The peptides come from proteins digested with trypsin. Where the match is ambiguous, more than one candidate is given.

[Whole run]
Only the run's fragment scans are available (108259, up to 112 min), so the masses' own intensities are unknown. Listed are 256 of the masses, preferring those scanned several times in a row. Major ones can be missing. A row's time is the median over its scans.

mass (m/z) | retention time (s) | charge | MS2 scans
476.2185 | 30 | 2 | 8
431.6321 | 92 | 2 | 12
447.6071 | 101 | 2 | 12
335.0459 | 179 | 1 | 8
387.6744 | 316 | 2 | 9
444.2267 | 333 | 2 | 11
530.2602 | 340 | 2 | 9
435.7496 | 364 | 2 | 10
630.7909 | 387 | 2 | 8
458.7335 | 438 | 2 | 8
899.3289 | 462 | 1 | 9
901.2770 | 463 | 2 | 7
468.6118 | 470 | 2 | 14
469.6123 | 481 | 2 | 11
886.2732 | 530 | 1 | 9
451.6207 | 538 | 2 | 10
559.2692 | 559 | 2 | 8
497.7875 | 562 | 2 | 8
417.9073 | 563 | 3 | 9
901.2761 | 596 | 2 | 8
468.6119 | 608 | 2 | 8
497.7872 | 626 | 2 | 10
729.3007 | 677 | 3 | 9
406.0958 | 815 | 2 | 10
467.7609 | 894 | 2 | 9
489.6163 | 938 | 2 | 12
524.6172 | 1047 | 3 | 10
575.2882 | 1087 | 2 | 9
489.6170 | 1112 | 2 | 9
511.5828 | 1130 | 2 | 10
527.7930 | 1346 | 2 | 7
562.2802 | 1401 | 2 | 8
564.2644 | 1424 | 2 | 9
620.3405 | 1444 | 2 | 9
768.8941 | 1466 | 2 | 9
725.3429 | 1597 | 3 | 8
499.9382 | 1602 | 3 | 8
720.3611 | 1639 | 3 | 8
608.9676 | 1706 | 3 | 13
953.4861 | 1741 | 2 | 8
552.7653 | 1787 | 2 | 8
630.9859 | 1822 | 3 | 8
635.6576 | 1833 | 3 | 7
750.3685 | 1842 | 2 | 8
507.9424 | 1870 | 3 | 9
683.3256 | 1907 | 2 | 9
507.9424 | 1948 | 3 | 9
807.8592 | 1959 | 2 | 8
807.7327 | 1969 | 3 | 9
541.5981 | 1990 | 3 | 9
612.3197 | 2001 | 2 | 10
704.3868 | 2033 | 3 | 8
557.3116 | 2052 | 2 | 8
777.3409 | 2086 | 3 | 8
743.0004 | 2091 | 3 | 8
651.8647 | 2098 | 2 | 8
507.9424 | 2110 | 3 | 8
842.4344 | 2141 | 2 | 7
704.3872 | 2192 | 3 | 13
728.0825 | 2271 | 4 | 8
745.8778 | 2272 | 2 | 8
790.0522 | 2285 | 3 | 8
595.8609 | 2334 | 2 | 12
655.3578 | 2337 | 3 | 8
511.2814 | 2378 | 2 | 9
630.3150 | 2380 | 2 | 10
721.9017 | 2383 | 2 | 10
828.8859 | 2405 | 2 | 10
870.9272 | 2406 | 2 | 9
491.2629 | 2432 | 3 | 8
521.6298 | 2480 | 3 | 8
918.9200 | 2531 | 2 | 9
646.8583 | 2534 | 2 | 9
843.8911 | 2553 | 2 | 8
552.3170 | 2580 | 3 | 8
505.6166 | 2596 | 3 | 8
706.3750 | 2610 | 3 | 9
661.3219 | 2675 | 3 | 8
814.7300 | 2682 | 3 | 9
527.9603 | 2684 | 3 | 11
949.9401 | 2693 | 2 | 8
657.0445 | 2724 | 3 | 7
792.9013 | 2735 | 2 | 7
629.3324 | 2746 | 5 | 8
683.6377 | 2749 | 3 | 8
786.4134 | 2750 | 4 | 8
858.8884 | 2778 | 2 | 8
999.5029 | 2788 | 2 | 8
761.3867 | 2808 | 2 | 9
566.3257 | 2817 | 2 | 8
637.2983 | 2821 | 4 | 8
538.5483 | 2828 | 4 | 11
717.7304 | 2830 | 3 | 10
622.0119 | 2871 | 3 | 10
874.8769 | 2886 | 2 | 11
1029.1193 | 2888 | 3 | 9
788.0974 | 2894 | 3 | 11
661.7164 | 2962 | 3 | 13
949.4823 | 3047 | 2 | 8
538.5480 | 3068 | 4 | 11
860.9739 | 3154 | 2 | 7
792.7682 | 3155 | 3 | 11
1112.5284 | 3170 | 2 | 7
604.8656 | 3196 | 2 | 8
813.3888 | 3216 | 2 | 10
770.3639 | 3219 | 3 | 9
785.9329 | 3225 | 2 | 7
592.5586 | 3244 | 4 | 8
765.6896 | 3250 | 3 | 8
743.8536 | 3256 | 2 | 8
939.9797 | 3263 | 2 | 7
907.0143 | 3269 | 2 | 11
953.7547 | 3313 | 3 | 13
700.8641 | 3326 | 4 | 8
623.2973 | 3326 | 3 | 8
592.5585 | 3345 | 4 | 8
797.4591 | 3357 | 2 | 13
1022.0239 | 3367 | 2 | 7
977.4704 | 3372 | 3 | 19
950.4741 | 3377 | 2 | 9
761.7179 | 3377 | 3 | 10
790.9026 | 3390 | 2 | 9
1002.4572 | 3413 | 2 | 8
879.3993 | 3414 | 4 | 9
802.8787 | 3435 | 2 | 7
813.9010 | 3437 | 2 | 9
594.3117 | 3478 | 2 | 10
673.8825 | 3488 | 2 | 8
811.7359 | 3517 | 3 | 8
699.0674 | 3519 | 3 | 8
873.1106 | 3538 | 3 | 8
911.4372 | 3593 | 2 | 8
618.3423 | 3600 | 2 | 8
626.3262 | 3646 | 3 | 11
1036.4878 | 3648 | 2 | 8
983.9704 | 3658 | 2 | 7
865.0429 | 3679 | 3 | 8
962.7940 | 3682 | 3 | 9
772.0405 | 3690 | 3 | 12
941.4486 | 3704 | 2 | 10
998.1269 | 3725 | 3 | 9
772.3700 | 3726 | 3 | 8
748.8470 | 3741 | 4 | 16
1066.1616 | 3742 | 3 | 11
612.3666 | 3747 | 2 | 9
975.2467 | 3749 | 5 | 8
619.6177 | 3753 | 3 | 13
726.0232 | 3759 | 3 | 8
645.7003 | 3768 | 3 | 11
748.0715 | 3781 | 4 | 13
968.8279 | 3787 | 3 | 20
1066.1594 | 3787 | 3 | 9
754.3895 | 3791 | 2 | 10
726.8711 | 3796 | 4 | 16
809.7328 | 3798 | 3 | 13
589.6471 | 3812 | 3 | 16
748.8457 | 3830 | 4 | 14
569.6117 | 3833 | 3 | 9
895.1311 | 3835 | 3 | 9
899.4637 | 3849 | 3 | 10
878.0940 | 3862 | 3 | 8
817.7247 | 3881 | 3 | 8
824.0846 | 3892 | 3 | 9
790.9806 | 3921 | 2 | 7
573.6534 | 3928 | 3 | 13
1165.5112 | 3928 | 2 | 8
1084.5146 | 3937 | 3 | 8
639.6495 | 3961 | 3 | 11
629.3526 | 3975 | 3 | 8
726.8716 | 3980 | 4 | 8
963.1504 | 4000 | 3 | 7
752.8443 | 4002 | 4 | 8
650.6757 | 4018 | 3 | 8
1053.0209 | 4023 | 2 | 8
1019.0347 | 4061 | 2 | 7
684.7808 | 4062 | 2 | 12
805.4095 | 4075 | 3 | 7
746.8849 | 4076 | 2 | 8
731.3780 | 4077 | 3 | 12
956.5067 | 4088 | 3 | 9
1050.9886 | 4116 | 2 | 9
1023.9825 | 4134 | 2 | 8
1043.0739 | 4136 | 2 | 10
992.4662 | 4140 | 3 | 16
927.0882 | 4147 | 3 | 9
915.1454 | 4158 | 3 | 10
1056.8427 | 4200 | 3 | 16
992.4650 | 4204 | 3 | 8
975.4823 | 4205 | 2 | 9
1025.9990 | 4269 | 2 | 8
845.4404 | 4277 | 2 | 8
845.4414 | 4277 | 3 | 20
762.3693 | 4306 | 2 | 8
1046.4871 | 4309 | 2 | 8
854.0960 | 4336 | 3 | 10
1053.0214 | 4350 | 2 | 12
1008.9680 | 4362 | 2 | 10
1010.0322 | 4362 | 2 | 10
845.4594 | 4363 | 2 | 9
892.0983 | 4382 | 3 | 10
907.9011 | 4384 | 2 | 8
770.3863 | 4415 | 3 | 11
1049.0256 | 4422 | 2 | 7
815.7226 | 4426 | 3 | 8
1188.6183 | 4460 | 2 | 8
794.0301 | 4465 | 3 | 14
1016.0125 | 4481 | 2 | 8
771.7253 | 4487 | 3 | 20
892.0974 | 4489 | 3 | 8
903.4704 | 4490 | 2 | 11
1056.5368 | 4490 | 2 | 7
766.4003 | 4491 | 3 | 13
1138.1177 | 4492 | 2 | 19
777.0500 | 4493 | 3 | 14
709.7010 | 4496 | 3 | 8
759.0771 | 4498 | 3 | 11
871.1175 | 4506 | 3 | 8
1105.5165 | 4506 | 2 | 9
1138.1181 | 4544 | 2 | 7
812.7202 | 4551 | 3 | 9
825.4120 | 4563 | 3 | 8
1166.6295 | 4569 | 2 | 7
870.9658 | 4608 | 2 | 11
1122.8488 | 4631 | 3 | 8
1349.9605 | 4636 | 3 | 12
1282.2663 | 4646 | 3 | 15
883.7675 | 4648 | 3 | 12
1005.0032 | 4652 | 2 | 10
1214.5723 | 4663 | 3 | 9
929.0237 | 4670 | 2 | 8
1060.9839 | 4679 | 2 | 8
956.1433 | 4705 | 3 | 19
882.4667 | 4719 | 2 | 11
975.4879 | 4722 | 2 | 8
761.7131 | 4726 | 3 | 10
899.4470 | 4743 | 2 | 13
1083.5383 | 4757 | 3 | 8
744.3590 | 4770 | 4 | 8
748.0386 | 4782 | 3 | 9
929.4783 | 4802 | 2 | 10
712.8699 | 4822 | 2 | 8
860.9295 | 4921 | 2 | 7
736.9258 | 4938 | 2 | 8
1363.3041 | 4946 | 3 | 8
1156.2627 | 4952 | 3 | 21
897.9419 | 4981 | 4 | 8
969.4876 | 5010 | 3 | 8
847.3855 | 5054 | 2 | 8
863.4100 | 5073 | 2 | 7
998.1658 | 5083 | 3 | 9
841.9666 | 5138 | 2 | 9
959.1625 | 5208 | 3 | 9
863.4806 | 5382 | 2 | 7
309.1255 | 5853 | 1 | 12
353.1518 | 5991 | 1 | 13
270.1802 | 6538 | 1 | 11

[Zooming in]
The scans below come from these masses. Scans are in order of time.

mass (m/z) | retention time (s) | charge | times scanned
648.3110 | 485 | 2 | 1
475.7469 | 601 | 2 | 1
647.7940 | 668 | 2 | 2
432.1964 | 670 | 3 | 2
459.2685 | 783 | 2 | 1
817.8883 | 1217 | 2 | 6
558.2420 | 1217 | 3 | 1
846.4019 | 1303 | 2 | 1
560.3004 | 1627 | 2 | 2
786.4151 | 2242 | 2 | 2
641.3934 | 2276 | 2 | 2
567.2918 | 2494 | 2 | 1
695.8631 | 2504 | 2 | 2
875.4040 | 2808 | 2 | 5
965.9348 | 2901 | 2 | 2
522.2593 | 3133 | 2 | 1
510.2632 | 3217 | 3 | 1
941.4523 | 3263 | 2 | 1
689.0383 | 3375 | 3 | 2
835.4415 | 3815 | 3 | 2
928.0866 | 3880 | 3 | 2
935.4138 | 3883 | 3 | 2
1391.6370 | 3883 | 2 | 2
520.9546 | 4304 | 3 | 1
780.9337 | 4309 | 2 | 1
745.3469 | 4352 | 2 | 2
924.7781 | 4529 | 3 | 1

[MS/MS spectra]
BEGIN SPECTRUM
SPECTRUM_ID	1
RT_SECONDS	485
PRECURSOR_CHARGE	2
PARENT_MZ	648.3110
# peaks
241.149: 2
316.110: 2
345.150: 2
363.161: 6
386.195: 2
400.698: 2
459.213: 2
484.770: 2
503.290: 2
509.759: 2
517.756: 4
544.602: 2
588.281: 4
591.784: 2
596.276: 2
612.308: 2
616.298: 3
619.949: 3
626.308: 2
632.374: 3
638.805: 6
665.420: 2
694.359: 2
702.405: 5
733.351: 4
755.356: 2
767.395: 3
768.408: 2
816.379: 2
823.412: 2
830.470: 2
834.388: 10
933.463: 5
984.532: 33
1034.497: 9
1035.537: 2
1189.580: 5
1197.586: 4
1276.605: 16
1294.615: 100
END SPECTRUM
Peptide call: NFTVTDDRAEK
Est. probability: 99%
Matched peaks: y7+ = 834.388 | y9+ = 1034.497 | b3+ = 363.161 | y8+ = 933.463 | y9++ = 517.756 | y6+ = 733.351 | y4+ = 503.290 | b3-H2O+ = 345.150 | y7-H2O+ = 816.379

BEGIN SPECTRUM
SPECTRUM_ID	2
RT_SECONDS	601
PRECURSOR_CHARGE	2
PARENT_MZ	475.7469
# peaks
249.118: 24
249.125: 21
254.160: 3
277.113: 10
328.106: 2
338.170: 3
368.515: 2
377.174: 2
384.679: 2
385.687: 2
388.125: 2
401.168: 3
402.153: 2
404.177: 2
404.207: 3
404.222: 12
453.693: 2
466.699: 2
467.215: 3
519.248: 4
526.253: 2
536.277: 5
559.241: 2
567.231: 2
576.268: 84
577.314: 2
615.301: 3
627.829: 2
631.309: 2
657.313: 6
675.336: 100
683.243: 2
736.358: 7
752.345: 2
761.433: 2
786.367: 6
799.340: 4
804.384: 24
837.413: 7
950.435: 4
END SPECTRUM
Peptide call: not identified

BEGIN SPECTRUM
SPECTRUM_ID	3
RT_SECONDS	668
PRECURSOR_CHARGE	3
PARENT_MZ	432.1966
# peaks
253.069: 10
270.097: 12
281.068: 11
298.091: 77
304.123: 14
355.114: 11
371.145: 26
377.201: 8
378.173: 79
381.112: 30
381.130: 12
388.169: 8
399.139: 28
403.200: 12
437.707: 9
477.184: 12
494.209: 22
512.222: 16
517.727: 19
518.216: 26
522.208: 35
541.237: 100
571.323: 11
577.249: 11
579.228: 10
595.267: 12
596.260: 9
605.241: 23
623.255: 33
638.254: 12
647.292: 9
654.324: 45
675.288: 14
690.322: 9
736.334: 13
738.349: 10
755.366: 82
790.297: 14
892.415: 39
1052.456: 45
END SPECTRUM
Peptide call: EIC[Carbamidomethyl]HTLYC[Carbamidomethyl]AK
Est. probability: 99%
Matched peaks: y4+ = 541.237 | y6+ = 755.366 | y3+ = 378.173 | int C[Carbamidomethyl]H = 298.091 | y5+ = 654.324 | y8+ = 1052.456 | y7+ = 892.415 | b4-H2O+ = 522.208 | b5-H2O+ = 623.255 | int C[Carbamidomethyl]HT = 399.139 | y8-NH3++ = 518.216 | y8-H2O++ = 517.727 | int IC[Carbamidomethyl]HT = 512.222 | b6-H2O+ = 736.334 | int C[Carbamidomethyl]HT-H2O = 381.130 | int C[Carbamidomethyl]H-CO = 270.097 | y6-NH3+ = 738.349 | y7-H2O++ = 437.707

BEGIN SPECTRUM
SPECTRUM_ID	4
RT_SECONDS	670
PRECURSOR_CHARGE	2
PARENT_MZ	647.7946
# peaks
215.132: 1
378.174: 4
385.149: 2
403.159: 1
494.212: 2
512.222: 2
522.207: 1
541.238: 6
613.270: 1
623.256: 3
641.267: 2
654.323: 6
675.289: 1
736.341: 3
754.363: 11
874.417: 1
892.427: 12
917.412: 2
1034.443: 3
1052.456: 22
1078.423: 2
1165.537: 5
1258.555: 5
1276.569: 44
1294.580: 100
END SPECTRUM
Same neutral mass as scan 3, in a different charge state and at about the same time. Recurring here: scan 3's y3+, y4+, y5+, y7+ and y8+.
Peptide call: EIC[Carbamidomethyl]HTLYC[Carbamidomethyl]AK
Est. probability: 99%
Matched peaks: parent+ = 1294.580 | y8+ = 1052.456 | y7+ = 892.427 | y5+ = 654.323 | y4+ = 541.238 | y9+ = 1165.537 | y3+ = 378.174 | b5-H2O+ = 623.256 | y8-H2O+ = 1034.443 | b6-H2O+ = 736.341 | b7+ = 917.412 | b5+ = 641.267 | int IC[Carbamidomethyl]HT = 512.222 | b3-H2O+ = 385.149 | b3+ = 403.159 | b4-H2O+ = 522.207 | a5+ = 613.270 | y7-H2O+ = 874.417

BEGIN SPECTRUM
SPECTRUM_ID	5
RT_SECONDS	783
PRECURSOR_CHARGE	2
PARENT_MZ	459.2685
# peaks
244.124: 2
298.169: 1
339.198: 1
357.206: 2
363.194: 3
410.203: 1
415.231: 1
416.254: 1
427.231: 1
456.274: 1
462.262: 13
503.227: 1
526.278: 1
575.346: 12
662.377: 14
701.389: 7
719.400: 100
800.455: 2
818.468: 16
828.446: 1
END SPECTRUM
Peptide call: VVGSIVSTR
Est. probability: 99%
Matched peaks: y7+ = 719.400 | y8+ = 818.468 | y6+ = 662.377 | y4+ = 462.262 | y5+ = 575.346 | y7-H2O+ = 701.389 | y3+ = 363.194 | y8-H2O+ = 800.455 | b5+ = 456.274

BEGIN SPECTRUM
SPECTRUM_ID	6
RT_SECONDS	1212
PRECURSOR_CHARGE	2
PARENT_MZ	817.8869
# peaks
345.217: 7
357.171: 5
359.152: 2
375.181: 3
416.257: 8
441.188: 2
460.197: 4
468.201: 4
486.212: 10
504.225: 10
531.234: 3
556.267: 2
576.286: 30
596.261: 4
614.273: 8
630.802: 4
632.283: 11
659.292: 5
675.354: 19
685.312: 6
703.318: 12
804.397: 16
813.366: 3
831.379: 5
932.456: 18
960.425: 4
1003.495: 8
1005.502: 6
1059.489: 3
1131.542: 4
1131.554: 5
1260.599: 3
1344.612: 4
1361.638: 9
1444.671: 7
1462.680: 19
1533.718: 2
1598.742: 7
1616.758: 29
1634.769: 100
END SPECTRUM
Peptide call: TATTEQAQEVC[Carbamidomethyl]AGIR
Est. probability: 99%
Matched peaks: parent+ = 1634.769 | y5+ = 576.286 | y6+ = 675.354 | y13+ = 1462.680 | y8+ = 932.456 | y7+ = 804.397 | b7+ = 703.318 | b6+ = 632.283 | b5+ = 504.225 | b5-H2O+ = 486.212 | y12+ = 1361.638 | b6-H2O+ = 614.273 | y4+ = 416.257 | y9+ = 1003.495 | y13-H2O+ = 1444.671 | y3+ = 345.217 | b7-H2O+ = 685.312 | b8+ = 831.379 | b4-H2O+ = 357.171 | y10+ = 1131.554 | b9+ = 960.425 | y11++ = 630.802 | int TTEQ = 460.197 | y12-NH3+ = 1344.612 | b4+ = 375.181 | b8-H2O+ = 813.366 | y11+ = 1260.599 | b10+ = 1059.489 | int TEQ = 359.152 | y14+ = 1533.718

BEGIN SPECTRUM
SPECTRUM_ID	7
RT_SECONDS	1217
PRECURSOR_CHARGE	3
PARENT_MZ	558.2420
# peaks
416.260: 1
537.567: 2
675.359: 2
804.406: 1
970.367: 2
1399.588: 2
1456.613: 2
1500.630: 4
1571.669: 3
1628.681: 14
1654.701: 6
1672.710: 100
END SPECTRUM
Peptide call: TATTEQAQEVC[Carbamidomethyl]AGIR + a calcium ion in place of two protons (+37.947 Da) (site open)
Est. probability: 40%
Alternatives: another sequence or form 60%
Matched peaks: parent+ = 1672.710 | y13+ = 1500.630 | y14+ = 1571.669 | y12+ = 1399.588 | y6+ = 675.359 | y7+ = 804.406 | y4+ = 416.260

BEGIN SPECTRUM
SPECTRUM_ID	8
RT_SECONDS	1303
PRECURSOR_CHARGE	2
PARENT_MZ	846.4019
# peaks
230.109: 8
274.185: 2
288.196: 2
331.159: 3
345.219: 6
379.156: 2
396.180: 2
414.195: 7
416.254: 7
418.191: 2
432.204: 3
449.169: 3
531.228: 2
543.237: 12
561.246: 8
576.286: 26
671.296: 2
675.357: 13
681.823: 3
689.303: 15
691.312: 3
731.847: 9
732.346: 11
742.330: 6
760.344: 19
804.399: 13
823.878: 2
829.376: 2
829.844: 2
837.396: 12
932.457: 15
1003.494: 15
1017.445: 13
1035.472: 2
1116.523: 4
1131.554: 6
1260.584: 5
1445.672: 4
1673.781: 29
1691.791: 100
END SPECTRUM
Compared with scan 6, the neutral mass is about 57.03 Da heavier. Shared peaks include that scan's y4+, y5+, y6+, y7+, y8+, y9+, y10+ and y11+. Shifted by that mass: that scan's b4+ to 432.204, b5+ to 561.246, b6+ to 689.303, b7+ to 760.344, b9+ to 1017.445.
Peptide call: [Carbamidomethyl]-TATTEQAQEVC[Carbamidomethyl]AGIR
Est. probability: 65%
Alternatives: another sequence or form 35%
Matched peaks: parent+ = 1691.791 | y5+ = 576.286 | b7+ = 760.344 | y8+ = 932.457 | y9+ = 1003.494 | b6+ = 689.303 | y7+ = 804.399 | y6+ = 675.357 | b9+ = 1017.445 | parent-H2O++ = 837.396 | b5-H2O+ = 543.237 | a7+ = 732.346 | y13++ = 731.847 | b2+ = 230.109 | b5+ = 561.246 | b4-H2O+ = 414.195 | y4+ = 416.254 | y10+ = 1131.554 | b7-H2O+ = 742.330 | y3+ = 345.219 | y11+ = 1260.584 | b10+ = 1116.523 | y13-NH3+ = 1445.672 | b3+ = 331.159 | b4+ = 432.204 | b6-H2O+ = 671.296

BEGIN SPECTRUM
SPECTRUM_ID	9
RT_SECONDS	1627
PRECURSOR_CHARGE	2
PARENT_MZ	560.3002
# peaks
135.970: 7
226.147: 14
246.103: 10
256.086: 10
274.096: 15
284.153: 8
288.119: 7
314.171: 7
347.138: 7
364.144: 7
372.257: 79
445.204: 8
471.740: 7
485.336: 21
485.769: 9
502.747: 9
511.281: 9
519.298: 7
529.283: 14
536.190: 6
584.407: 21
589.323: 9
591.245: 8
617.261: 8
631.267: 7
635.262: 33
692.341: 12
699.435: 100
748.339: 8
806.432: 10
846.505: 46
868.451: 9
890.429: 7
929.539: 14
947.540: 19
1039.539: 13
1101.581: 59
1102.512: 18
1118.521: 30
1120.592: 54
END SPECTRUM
Peptide call: DGTFDVLPKK
Est. probability: 99%
Matched peaks: y6+ = 699.435 | y3+ = 372.257 | y7+ = 846.505 | b6+ = 635.262 | y4+ = 485.336 | y5+ = 584.407 | y8+ = 947.540 | b3+ = 274.096 | y8-H2O+ = 929.539 | a3+ = 246.103 | b3-H2O+ = 256.086 | b6-H2O+ = 617.261 | b7+ = 748.339 | int TFD = 364.144 | b5+ = 536.190

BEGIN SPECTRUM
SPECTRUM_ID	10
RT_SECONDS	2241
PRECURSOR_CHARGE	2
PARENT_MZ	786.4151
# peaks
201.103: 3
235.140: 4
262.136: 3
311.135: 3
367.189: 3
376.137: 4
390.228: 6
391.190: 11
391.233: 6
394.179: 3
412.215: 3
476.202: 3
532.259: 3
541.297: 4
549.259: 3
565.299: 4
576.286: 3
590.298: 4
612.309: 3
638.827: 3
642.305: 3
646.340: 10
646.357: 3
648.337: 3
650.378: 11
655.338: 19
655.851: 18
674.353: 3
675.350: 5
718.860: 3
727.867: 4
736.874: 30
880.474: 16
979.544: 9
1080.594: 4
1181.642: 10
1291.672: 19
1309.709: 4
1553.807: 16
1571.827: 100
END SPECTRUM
Peptide call: VYQTTVTEFIKDK
Est. probability: 99%
Matched peaks: parent+ = 1571.827 | y12++ = 736.874 | y11-H2O+ = 1291.672 | b11++ = 655.851 | y7+ = 880.474 | b3+ = 391.190 | y5+ = 650.378 | y10+ = 1181.642 | y8+ = 979.544 | y3+ = 390.228 | a2+ = 235.140 | y11+ = 1309.709 | y9+ = 1080.594 | y12-H2O++ = 727.867 | y11-H2O++ = 646.357 | y2+ = 262.136 | b6-H2O+ = 674.353

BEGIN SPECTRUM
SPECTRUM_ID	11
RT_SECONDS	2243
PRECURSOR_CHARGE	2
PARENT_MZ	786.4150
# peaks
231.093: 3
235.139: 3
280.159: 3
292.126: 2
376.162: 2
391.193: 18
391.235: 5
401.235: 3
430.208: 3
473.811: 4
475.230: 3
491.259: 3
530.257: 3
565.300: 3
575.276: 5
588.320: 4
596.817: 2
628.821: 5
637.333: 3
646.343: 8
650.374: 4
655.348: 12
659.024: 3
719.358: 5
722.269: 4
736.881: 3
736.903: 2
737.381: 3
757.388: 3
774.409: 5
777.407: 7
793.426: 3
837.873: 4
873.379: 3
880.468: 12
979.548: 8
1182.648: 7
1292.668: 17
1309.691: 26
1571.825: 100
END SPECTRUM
Same precursor as scan 10 and at about the same time. Recurring here: scan 10's b3+, y5+, y7+, y8+, y11+ and y12++.
Peptide call: VYQTTVTEFIKDK
Est. probability: 90%
Matched peaks: parent+ = 1571.825 | y11+ = 1309.691 | b3+ = 391.193 | b11-H2O+ = 1292.668 | y11++ = 655.348 | y7+ = 880.468 | y11-H2O++ = 646.343 | y8+ = 979.548 | parent-H2O++ = 777.407 | b5-H2O+ = 575.276 | y5+ = 650.374 | y12++ isotope = 737.381 | a2+ = 235.139 | y12++ = 736.881

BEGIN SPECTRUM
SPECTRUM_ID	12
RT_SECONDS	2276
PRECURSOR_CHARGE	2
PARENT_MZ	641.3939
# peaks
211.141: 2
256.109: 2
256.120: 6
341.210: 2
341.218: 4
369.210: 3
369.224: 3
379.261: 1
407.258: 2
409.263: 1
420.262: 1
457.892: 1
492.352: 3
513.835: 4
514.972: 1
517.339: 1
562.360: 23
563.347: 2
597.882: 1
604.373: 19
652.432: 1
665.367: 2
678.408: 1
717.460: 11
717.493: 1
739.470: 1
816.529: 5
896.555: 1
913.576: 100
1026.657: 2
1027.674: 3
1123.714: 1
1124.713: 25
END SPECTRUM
Peptide call: SAPLPVISTLKR
Est. probability: 99%
Matched peaks: y8+ = 913.576 | y10++ = 562.360 | y5+ = 604.373 | y6+ = 717.460 | y7+ = 816.529 | a4+ = 341.218 | y9++ = 513.835 | b4+ = 369.210 | y9+ = 1026.657 | int PL = 211.141 | y11++ = 597.882 | b7+ = 678.408 | y10+ = 1123.714 | y4+ = 517.339 | y8-NH3+ = 896.555

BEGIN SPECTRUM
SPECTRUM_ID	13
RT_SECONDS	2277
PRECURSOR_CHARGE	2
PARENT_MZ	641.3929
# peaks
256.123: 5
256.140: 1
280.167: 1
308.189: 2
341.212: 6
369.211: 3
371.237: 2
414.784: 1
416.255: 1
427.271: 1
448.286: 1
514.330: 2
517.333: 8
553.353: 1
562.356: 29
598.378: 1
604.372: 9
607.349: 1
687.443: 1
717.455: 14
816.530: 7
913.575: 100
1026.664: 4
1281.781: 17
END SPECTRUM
Same precursor as scan 12 and at about the same time. The peaks in common include that scan's b4+, y5+, y6+, y7+, y8+, y9+ and y10++.
Peptide call: SAPLPVISTLKR
Est. probability: 99%
Matched peaks: y8+ = 913.575 | y10++ = 562.356 | parent+ = 1281.781 | y6+ = 717.455 | y5+ = 604.372 | y7+ = 816.530 | b3+ = 256.123 | y9+ = 1026.664 | b4+ = 369.211 | y10-H2O++ = 553.353 | y8-H2O++ = 448.286

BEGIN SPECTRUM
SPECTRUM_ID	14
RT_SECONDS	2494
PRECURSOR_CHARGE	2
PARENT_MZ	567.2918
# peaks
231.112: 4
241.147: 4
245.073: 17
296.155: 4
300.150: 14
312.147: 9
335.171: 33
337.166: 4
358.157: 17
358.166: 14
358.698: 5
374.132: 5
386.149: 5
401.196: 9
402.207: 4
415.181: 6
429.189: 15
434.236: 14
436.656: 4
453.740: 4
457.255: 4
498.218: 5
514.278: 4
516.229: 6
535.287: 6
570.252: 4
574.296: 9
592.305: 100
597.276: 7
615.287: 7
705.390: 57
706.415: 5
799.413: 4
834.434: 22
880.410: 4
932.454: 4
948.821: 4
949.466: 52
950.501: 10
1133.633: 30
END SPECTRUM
Peptide call: ALDELGTVMGK
Est. probability: 99%
Matched peaks: y6+ = 592.305 | y7+ = 705.390 | y9+ = 949.466 | y3+ = 335.171 | y8+ = 834.434 | int DE = 245.073 | int LDE = 358.157 | b4+ = 429.189 | b3+ = 300.150 | y4+ = 434.236 | y6-H2O+ = 574.296 | y5+ = 535.287 | int DELG = 415.181 | int VM = 231.112 | b8+ = 799.413

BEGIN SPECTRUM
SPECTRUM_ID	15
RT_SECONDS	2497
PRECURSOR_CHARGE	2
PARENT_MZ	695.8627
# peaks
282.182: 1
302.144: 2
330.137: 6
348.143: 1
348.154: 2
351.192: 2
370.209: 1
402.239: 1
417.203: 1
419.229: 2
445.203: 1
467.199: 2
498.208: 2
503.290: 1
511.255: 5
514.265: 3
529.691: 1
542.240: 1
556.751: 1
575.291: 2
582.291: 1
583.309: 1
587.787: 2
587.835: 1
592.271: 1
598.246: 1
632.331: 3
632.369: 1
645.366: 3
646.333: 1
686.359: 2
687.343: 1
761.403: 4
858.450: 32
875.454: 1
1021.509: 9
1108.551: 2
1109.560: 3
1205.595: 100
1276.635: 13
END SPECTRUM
Peptide call: IAPSYPSVEELGK isolated at M+1
Est. probability: 99%
Matched peaks: y11+ = 1205.595 | y8+ = 858.450 | y12+ = 1276.635 | y9+ = 1021.509 | y9++ = 511.255 | y7+ = 761.403 | y10+ isotope = 1109.560 | b5-H2O+ = 514.265 | y5+ = 575.291 | int PSY = 348.154 | parent-H2O++ = 686.359 | y10+ = 1108.551 | int PSVEE = 542.240 | b3+ = 282.182 | int PSYP = 445.203

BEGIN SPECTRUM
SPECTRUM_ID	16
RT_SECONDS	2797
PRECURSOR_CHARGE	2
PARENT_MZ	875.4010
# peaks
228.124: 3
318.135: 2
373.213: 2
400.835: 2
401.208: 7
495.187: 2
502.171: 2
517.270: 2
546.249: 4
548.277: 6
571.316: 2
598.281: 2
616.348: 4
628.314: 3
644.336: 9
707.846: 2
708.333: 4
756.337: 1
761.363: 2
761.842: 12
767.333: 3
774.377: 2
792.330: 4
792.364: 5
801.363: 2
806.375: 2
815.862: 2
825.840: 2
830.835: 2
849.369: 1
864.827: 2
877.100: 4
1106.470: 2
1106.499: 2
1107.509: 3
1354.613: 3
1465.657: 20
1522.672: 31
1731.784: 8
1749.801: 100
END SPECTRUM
Peptide call: NLGPYVENADEFPER
Est. probability: 90%
Matched peaks: parent+ = 1749.801 | y13+ = 1522.672 | y12+ = 1465.657 | y13++ = 761.842 | b6+ = 644.336 | y3+ = 401.208 | y4+ = 548.277 | y9+ = 1106.470

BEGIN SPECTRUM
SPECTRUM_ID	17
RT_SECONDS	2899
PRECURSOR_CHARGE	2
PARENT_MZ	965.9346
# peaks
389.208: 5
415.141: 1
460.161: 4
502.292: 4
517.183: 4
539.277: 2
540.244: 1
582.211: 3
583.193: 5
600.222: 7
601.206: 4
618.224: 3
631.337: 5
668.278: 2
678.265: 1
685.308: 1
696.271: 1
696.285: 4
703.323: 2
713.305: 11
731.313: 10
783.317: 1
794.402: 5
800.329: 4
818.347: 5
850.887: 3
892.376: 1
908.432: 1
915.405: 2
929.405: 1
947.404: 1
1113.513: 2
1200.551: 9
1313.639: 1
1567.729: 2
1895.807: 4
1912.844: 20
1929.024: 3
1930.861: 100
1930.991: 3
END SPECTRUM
Peptide call: TEDNGTISFGDYELNQK
Est. probability: 99%
Matched peaks: parent+ = 1930.861 | b7-H2O+ = 713.305 | b7+ = 731.313 | y10+ = 1200.551 | b6-H2O+ = 600.222 | y5+ = 631.337 | y3+ = 389.208 | b8+ = 818.347 | y6+ = 794.402 | y4+ = 502.292 | b6-NH3+ = 601.206 | b5+ = 517.183 | b4+ = 460.161 | b8-H2O+ = 800.329 | y15++ = 850.887 | b6+ = 618.224 | y9+ = 1113.513 | y16++ = 915.405 | y14-H2O+ = 1567.729 | a7+ = 703.323 | y11+ = 1313.639 | b9-H2O+ = 947.404

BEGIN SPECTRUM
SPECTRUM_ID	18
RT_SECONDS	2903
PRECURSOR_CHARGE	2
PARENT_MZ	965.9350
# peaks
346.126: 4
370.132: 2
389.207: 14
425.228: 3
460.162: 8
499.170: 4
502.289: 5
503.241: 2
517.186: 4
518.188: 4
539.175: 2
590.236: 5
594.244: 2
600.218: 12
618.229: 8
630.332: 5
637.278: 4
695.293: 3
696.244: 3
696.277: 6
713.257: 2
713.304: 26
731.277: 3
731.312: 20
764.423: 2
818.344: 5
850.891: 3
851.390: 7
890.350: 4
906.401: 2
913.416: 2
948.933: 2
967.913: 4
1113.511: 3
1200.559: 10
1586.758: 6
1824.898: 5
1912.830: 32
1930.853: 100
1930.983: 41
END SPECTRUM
Same precursor as scan 17 and at about the same time. Recurring here: scan 17's b6+, b7+, b8+, y3+, y4+, y9+, y10+ and y15++.
Peptide call: TEDNGTISFGDYELNQK
Est. probability: 99%
Matched peaks: parent+ = 1930.853 | b7-H2O+ = 713.304 | b7+ = 731.312 | y3+ = 389.207 | b6-H2O+ = 600.218 | y10+ = 1200.559 | b6+ = 618.229 | b4+ = 460.162 | y15++ isotope = 851.390 | y4+ = 502.289 | b8+ = 818.344 | a6+ = 590.236 | b5+ = 517.186 | b3+ = 346.126 | b5-H2O+ = 499.170 | y15++ = 850.891 | y9+ = 1113.511 | y16-H2O++ = 906.401

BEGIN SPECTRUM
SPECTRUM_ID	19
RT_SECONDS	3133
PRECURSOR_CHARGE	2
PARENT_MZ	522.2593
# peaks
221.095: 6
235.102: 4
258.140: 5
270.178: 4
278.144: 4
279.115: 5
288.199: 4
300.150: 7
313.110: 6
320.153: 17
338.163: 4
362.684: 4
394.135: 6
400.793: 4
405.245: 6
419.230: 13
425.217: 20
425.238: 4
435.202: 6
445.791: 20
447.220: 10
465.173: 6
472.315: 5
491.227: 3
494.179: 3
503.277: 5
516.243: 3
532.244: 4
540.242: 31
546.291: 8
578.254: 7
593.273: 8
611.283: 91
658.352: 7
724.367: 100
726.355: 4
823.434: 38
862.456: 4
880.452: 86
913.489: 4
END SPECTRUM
Peptide call: YGVIADFMK
Est. probability: 99%
Matched peaks: y6+ = 724.367 | y5+ = 611.283 | y8+ = 880.452 | y7+ = 823.434 | y4+ = 540.242 | y3+ = 425.217 | b3+ = 320.153 | int IADF = 447.220 | y5-H2O+ = 593.273 | b2+ = 221.095 | int FM = 279.115 | int GVI = 270.178 | y6++ = 362.684 | y8-H2O+ = 862.456

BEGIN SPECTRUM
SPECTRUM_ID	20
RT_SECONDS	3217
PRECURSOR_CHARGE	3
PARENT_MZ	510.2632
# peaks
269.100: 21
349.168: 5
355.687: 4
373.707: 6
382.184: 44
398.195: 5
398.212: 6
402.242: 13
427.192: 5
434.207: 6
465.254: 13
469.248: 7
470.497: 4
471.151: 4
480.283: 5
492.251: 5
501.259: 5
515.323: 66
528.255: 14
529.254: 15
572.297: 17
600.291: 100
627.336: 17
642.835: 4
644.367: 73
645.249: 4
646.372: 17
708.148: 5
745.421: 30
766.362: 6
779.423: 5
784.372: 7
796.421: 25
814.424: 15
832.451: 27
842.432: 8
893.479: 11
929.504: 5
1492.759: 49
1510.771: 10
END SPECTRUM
Peptide call: MHLFAPSTELRLN
Est. probability: 99%
Matched peaks: b5+ = 600.291 | y5+ = 644.367 | y4+ = 515.323 | b3+ = 382.184 | y6+ = 745.421 | y7+ = 832.451 | b2+ = 269.100 | y5-NH3+ = 627.336 | a5+ = 572.297 | y7-H2O+ = 814.424 | b4+ = 529.254 | y8++ = 465.254 | y3+ = 402.242 | int HLFA = 469.248 | b7+ = 784.372 | int HLF = 398.212 | b7-H2O+ = 766.362 | b8-H2O++ = 434.207 | a4+ = 501.259 | b6++ = 349.168 | y9-NH3++ = 492.251 | y8+ = 929.504

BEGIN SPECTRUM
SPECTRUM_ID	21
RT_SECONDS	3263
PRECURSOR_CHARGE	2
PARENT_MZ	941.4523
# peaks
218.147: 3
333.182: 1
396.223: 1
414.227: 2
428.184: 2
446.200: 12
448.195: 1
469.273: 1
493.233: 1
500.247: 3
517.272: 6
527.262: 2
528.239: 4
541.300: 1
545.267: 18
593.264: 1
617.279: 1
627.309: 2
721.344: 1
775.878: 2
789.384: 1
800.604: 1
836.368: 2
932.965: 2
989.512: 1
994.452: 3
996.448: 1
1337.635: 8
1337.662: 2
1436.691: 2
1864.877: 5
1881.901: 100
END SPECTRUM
Peptide call: SLMNVPFVTGDKEMDAK
Est. probability: 99%
Matched peaks: b5+ = 545.267 | b4+ = 446.200 | y12+ = 1337.635 | a5+ = 517.272 | b5-NH3+ = 528.239 | y2+ = 218.147 | y9+ = 994.452 | b5-H2O+ = 527.262 | y14++ = 775.878 | y13+ = 1436.691 | b4-H2O+ = 428.184 | y7+ = 836.368 | y3+ = 333.182 | b7+ = 789.384 | y6+ = 721.344 | b9+ = 989.512 | y5+ = 593.264

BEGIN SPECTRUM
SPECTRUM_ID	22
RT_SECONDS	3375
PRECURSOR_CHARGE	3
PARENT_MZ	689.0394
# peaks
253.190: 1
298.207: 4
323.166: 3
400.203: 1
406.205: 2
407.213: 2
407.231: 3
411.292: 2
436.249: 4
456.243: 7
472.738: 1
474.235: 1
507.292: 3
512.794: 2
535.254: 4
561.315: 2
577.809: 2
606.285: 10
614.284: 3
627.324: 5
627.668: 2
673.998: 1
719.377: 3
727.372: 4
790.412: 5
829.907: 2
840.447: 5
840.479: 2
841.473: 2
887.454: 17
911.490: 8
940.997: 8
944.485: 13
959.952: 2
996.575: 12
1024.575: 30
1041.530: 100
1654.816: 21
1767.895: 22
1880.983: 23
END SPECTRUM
Peptide call: no peptide assigned

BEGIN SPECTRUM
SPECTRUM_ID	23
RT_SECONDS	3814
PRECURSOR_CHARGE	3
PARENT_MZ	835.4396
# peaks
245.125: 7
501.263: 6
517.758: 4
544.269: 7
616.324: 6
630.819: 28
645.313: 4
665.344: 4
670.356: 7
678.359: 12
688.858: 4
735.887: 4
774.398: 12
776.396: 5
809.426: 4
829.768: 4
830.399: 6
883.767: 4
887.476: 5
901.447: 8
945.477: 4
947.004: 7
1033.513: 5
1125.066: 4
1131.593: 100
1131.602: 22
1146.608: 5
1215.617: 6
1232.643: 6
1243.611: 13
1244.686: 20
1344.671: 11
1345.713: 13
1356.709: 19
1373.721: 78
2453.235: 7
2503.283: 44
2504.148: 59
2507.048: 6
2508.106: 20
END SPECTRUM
Peptide call: KELSSATTTNINLPFITATAEGPK
Est. probability: 90%
Matched peaks: b13+ = 1373.721 | b12++ = 630.819 | y11+ = 1131.602 | y12+ = 1244.686 | b13-NH3+ = 1356.709 | b12-NH3+ = 1243.611 | b13-H2O++ = 678.359 | y8+ = 774.398 | b9-H2O+ = 901.447 | int PF = 245.125 | b6+ = 616.324 | y5+ = 501.263 | b10+ = 1033.513 | y9+ = 887.476 | b11+ = 1146.608 | b14++ = 735.887 | b15++ = 809.426 | parent-NH3+++ = 829.768

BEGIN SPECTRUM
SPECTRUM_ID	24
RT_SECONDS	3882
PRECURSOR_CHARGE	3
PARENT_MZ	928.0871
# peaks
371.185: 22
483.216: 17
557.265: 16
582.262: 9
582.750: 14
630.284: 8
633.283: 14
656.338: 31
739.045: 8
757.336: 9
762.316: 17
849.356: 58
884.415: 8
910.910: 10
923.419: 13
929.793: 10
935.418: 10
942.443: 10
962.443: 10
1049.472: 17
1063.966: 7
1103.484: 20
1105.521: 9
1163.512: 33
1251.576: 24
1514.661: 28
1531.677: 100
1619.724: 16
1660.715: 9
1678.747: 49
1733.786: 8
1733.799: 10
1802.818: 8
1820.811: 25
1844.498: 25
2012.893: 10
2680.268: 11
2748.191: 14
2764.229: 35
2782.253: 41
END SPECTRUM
Peptide call: IQEWVNNGYFPDGVNSLSEDDGQAK
Est. probability: 99%
Matched peaks: y15+ = 1531.677 | y8+ = 849.356 | y16+ = 1678.747 | parent+ = 2782.253 | y11+ = 1163.512 | b5+ = 656.338 | y15-NH3+ = 1514.661 | b16+ = 1820.811 | b10+ = 1251.576 | y10+ = 1049.472 | y7+ = 762.316 | int PDGVN = 483.216 | b4+ = 557.265 | b14+ = 1619.724 | y6+ = 633.283 | b8-H2O+ = 923.419 | y9+ = 962.443 | y19+ = 2012.893 | y15-H2O++ = 757.336 | y16-H2O+ = 1660.715 | y11++ = 582.262 | b7+ = 884.415 | b15+ = 1733.786 | b16-H2O+ = 1802.818 | y20++ = 1063.966

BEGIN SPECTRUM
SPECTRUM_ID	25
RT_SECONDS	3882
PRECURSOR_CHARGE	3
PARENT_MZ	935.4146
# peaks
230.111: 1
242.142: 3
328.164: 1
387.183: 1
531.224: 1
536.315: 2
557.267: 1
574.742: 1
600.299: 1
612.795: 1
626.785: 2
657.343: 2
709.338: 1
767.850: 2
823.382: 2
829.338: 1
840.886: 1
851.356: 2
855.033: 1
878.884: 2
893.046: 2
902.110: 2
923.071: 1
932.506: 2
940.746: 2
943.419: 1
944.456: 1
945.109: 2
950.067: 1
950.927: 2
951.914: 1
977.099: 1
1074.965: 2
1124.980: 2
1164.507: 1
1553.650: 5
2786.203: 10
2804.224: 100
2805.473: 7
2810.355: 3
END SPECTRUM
Peptide call: IQEWVNNGYFPDGVNSLSEDDGQAK plus a sodium ion in place of a proton (+21.982 Da), site not determined
Est. probability: 40%
Alternatives: another sequence or form 60%
Matched peaks: parent+ = 2804.224 | y15+ = 1553.650 | y20++ = 1074.965 | b4+ = 557.267 | y18-H2O++ = 951.914 | y23+++ = 855.033

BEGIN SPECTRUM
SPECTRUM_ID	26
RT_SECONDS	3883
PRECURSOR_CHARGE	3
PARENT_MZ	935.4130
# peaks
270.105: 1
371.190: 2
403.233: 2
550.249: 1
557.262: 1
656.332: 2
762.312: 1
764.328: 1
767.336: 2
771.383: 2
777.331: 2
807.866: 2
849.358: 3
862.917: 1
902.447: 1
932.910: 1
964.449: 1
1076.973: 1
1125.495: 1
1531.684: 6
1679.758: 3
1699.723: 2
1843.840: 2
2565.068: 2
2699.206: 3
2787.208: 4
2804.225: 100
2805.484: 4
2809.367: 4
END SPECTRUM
Peptide call: IQEWVNNGYFPDGVNSLSEDDGQAK plus a sodium ion in place of a proton (+21.982 Da), site not determined
Est. probability: 40%
Alternatives: another sequence or form 60%
Matched peaks: parent+ = 2804.225 | y8+ = 849.358 | y15++ = 777.331 | b3+ = 371.190 | b5+ = 656.332 | y4+ = 403.233 | b4+ = 557.262 | y7+ = 762.312

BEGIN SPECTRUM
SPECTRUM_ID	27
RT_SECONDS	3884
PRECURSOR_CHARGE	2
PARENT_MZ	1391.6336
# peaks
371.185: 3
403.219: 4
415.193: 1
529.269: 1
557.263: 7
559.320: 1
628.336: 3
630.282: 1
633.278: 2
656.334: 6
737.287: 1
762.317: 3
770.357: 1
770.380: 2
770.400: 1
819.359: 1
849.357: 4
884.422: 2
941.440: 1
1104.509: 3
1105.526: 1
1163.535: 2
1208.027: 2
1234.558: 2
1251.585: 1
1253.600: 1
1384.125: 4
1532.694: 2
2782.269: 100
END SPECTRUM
Same neutral mass as scan 24, in a different charge state and at about the same time. Shared peaks include that scan's b4+, b5+, b7+, b10+, y6+, y7+, y8+ and y11+.
Peptide call: IQEWVNNGYFPDGVNSLSEDDGQAK
Est. probability: 99%
Matched peaks: b4+ = 557.263 | b5+ = 656.334 | y8+ = 849.357 | y4+ = 403.219 | y7+ = 762.317 | b3+ = 371.185 | b9+ = 1104.509 | b10-NH3+ = 1234.558 | y6+ = 633.278 | b6+ = 770.380 | b7+ = 884.422 | y11+ = 1163.535 | b10+ = 1251.585 | b8+ = 941.440 | int EWV = 415.193

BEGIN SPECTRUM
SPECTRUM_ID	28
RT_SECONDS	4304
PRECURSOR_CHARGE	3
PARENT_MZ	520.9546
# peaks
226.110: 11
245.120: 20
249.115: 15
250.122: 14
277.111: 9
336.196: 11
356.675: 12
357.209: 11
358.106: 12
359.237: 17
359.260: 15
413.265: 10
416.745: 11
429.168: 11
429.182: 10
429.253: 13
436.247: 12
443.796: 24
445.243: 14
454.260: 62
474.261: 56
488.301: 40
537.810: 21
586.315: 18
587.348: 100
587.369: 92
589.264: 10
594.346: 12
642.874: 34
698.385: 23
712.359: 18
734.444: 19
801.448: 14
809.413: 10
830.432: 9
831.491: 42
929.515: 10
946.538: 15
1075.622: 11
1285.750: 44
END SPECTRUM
Peptide call: EFPLKDPFVELVK
Est. probability: 99%
Matched peaks: y5+ = 587.369 | int PLKD = 454.260 | y7+ = 831.491 | y4+ = 488.301 | y11++ = 642.874 | y9++ = 537.810 | y6+ = 734.444 | b6-H2O+ = 712.359 | int PFVEL = 586.315 | y3+ = 359.260 | y10++ = 594.346 | int LKD = 357.209 | b7-H2O+ = 809.413 | b2+ = 277.111

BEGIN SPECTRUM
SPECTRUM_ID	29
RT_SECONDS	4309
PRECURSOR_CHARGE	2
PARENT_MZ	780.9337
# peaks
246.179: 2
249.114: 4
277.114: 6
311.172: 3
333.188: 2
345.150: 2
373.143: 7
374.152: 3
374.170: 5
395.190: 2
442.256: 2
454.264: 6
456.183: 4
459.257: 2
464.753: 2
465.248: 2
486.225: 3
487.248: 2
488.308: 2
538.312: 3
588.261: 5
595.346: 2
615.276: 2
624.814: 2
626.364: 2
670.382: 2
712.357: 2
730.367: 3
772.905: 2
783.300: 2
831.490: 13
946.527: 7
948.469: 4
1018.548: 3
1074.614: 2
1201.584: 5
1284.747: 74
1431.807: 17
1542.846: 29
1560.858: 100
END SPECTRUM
The same neutral mass as scan 28, at another charge and at about the same time. Recurring here: scan 28's b2+, y4+ and y7+.
Peptide call: EFPLKDPFVELVK
Est. probability: 99%
Matched peaks: parent+ = 1560.858 | y11+ = 1284.747 | y12+ = 1431.807 | y7+ = 831.490 | y8+ = 946.527 | int PLKD = 454.264 | b2+ = 277.114 | b3+ = 374.170 | b6+ = 730.367 | y2+ = 246.179 | y8-H2O++ = 464.753 | y9+ = 1074.614 | y8-NH3++ = 465.248 | b6-H2O+ = 712.357 | b4+ = 487.248 | a4+ = 459.257 | y4+ = 488.308

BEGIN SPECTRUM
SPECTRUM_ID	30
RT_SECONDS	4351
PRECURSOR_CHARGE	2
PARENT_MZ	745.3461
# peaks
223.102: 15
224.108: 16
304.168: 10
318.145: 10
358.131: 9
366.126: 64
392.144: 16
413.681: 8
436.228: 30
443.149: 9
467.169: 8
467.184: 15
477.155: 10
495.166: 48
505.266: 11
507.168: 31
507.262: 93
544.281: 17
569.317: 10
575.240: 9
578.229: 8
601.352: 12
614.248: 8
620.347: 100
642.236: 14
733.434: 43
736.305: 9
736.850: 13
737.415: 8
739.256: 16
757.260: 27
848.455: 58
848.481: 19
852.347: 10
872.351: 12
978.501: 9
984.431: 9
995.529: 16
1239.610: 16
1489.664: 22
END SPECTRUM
Peptide call: SYDEFDLLAFNR
Est. probability: 99%
Matched peaks: y5+ = 620.347 | y4+ = 507.262 | b3+ = 366.126 | y7+ = 848.455 | b4+ = 495.166 | y6+ = 733.434 | int DEFD = 507.168 | y3+ = 436.228 | b6+ = 757.260 | b6-H2O+ = 739.256 | int DEF = 392.144 | y10+ = 1239.610 | y8+ = 995.529 | a2+ = 223.102 | b5+ = 642.236 | b4-H2O+ = 477.155 | b7-H2O+ = 852.347 | y8-NH3+ = 978.501

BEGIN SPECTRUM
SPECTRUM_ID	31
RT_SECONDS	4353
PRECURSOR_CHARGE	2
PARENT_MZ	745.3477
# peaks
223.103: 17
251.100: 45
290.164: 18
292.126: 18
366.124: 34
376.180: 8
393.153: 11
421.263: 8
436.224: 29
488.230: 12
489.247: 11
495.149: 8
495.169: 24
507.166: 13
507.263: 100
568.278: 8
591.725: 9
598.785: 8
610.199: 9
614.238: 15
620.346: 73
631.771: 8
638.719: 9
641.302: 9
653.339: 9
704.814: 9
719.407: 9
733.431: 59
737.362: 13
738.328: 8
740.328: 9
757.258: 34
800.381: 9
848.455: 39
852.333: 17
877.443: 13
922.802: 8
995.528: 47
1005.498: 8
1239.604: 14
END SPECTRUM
Same precursor as scan 30 and at about the same time. Shared peaks include that scan's b6+, y3+, y4+, y5+, y6+, y7+, y8+ and y10+.
Peptide call: SYDEFDLLAFNR
Est. probability: 99%
Matched peaks: y4+ = 507.263 | y5+ = 620.346 | y6+ = 733.431 | y8+ = 995.528 | b2+ = 251.100 | y7+ = 848.455 | b3+ = 366.124 | b6+ = 757.258 | y3+ = 436.224 | b4+ = 495.169 | b7-H2O+ = 852.333 | a2+ = 223.103 | y10+ = 1239.604 | int DEFD = 507.166

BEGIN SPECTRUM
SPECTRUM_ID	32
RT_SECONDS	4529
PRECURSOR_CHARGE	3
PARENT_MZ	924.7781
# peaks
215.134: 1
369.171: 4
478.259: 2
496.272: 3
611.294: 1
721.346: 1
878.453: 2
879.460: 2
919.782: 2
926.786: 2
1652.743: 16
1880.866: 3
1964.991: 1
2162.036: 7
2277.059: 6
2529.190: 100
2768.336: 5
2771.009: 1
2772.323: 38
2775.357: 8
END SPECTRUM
Peptide call: ELPGVDPAILDPRDTYADAAEWETK
Est. probability: 60%
Alternatives: another sequence or form 40%
Matched peaks: parent+ = 2772.323 | y14+ = 1652.743 | y19+ = 2162.036 | y20+ = 2277.059 | b5+ = 496.272 | y16+ = 1880.866 | b5-H2O+ = 478.259 | a2+ = 215.134 | b6+ = 611.294

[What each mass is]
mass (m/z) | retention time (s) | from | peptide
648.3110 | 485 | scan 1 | NFTVTDDRAEK
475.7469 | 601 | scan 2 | not assigned
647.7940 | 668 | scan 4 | EIC[Carbamidomethyl]HTLYC[Carbamidomethyl]AK
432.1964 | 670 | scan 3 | EIC[Carbamidomethyl]HTLYC[Carbamidomethyl]AK
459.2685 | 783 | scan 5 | VVGSIVSTR
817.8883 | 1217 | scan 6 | TATTEQAQEVC[Carbamidomethyl]AGIR
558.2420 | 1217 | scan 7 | TATTEQAQEVC[Carbamidomethyl]AGIR with a calcium ion in place of two protons (+37.947 Da); the site is not settled (only a guess)
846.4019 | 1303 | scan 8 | [Carbamidomethyl]-TATTEQAQEVC[Carbamidomethyl]AGIR (uncertain)
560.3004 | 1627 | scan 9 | DGTFDVLPKK
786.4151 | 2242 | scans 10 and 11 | VYQTTVTEFIKDK
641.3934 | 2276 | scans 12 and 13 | SAPLPVISTLKR
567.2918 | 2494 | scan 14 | ALDELGTVMGK
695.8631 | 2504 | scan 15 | IAPSYPSVEELGK isolated at M+1
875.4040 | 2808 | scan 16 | NLGPYVENADEFPER
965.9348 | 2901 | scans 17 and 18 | TEDNGTISFGDYELNQK
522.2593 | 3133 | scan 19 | YGVIADFMK
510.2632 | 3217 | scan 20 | MHLFAPSTELRLN
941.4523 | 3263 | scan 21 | SLMNVPFVTGDKEMDAK
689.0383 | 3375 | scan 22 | not assigned
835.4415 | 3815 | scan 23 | KELSSATTTNINLPFITATAEGPK
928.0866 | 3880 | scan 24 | IQEWVNNGYFPDGVNSLSEDDGQAK
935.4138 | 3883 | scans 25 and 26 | IQEWVNNGYFPDGVNSLSEDDGQAK + a sodium ion in place of a proton (+21.982 Da) (site open) (only a guess)
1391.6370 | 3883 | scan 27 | IQEWVNNGYFPDGVNSLSEDDGQAK
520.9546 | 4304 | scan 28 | EFPLKDPFVELVK
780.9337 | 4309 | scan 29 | EFPLKDPFVELVK
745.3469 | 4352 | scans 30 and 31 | SYDEFDLLAFNR
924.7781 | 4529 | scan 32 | ELPGVDPAILDPRDTYADAAEWETK (uncertain)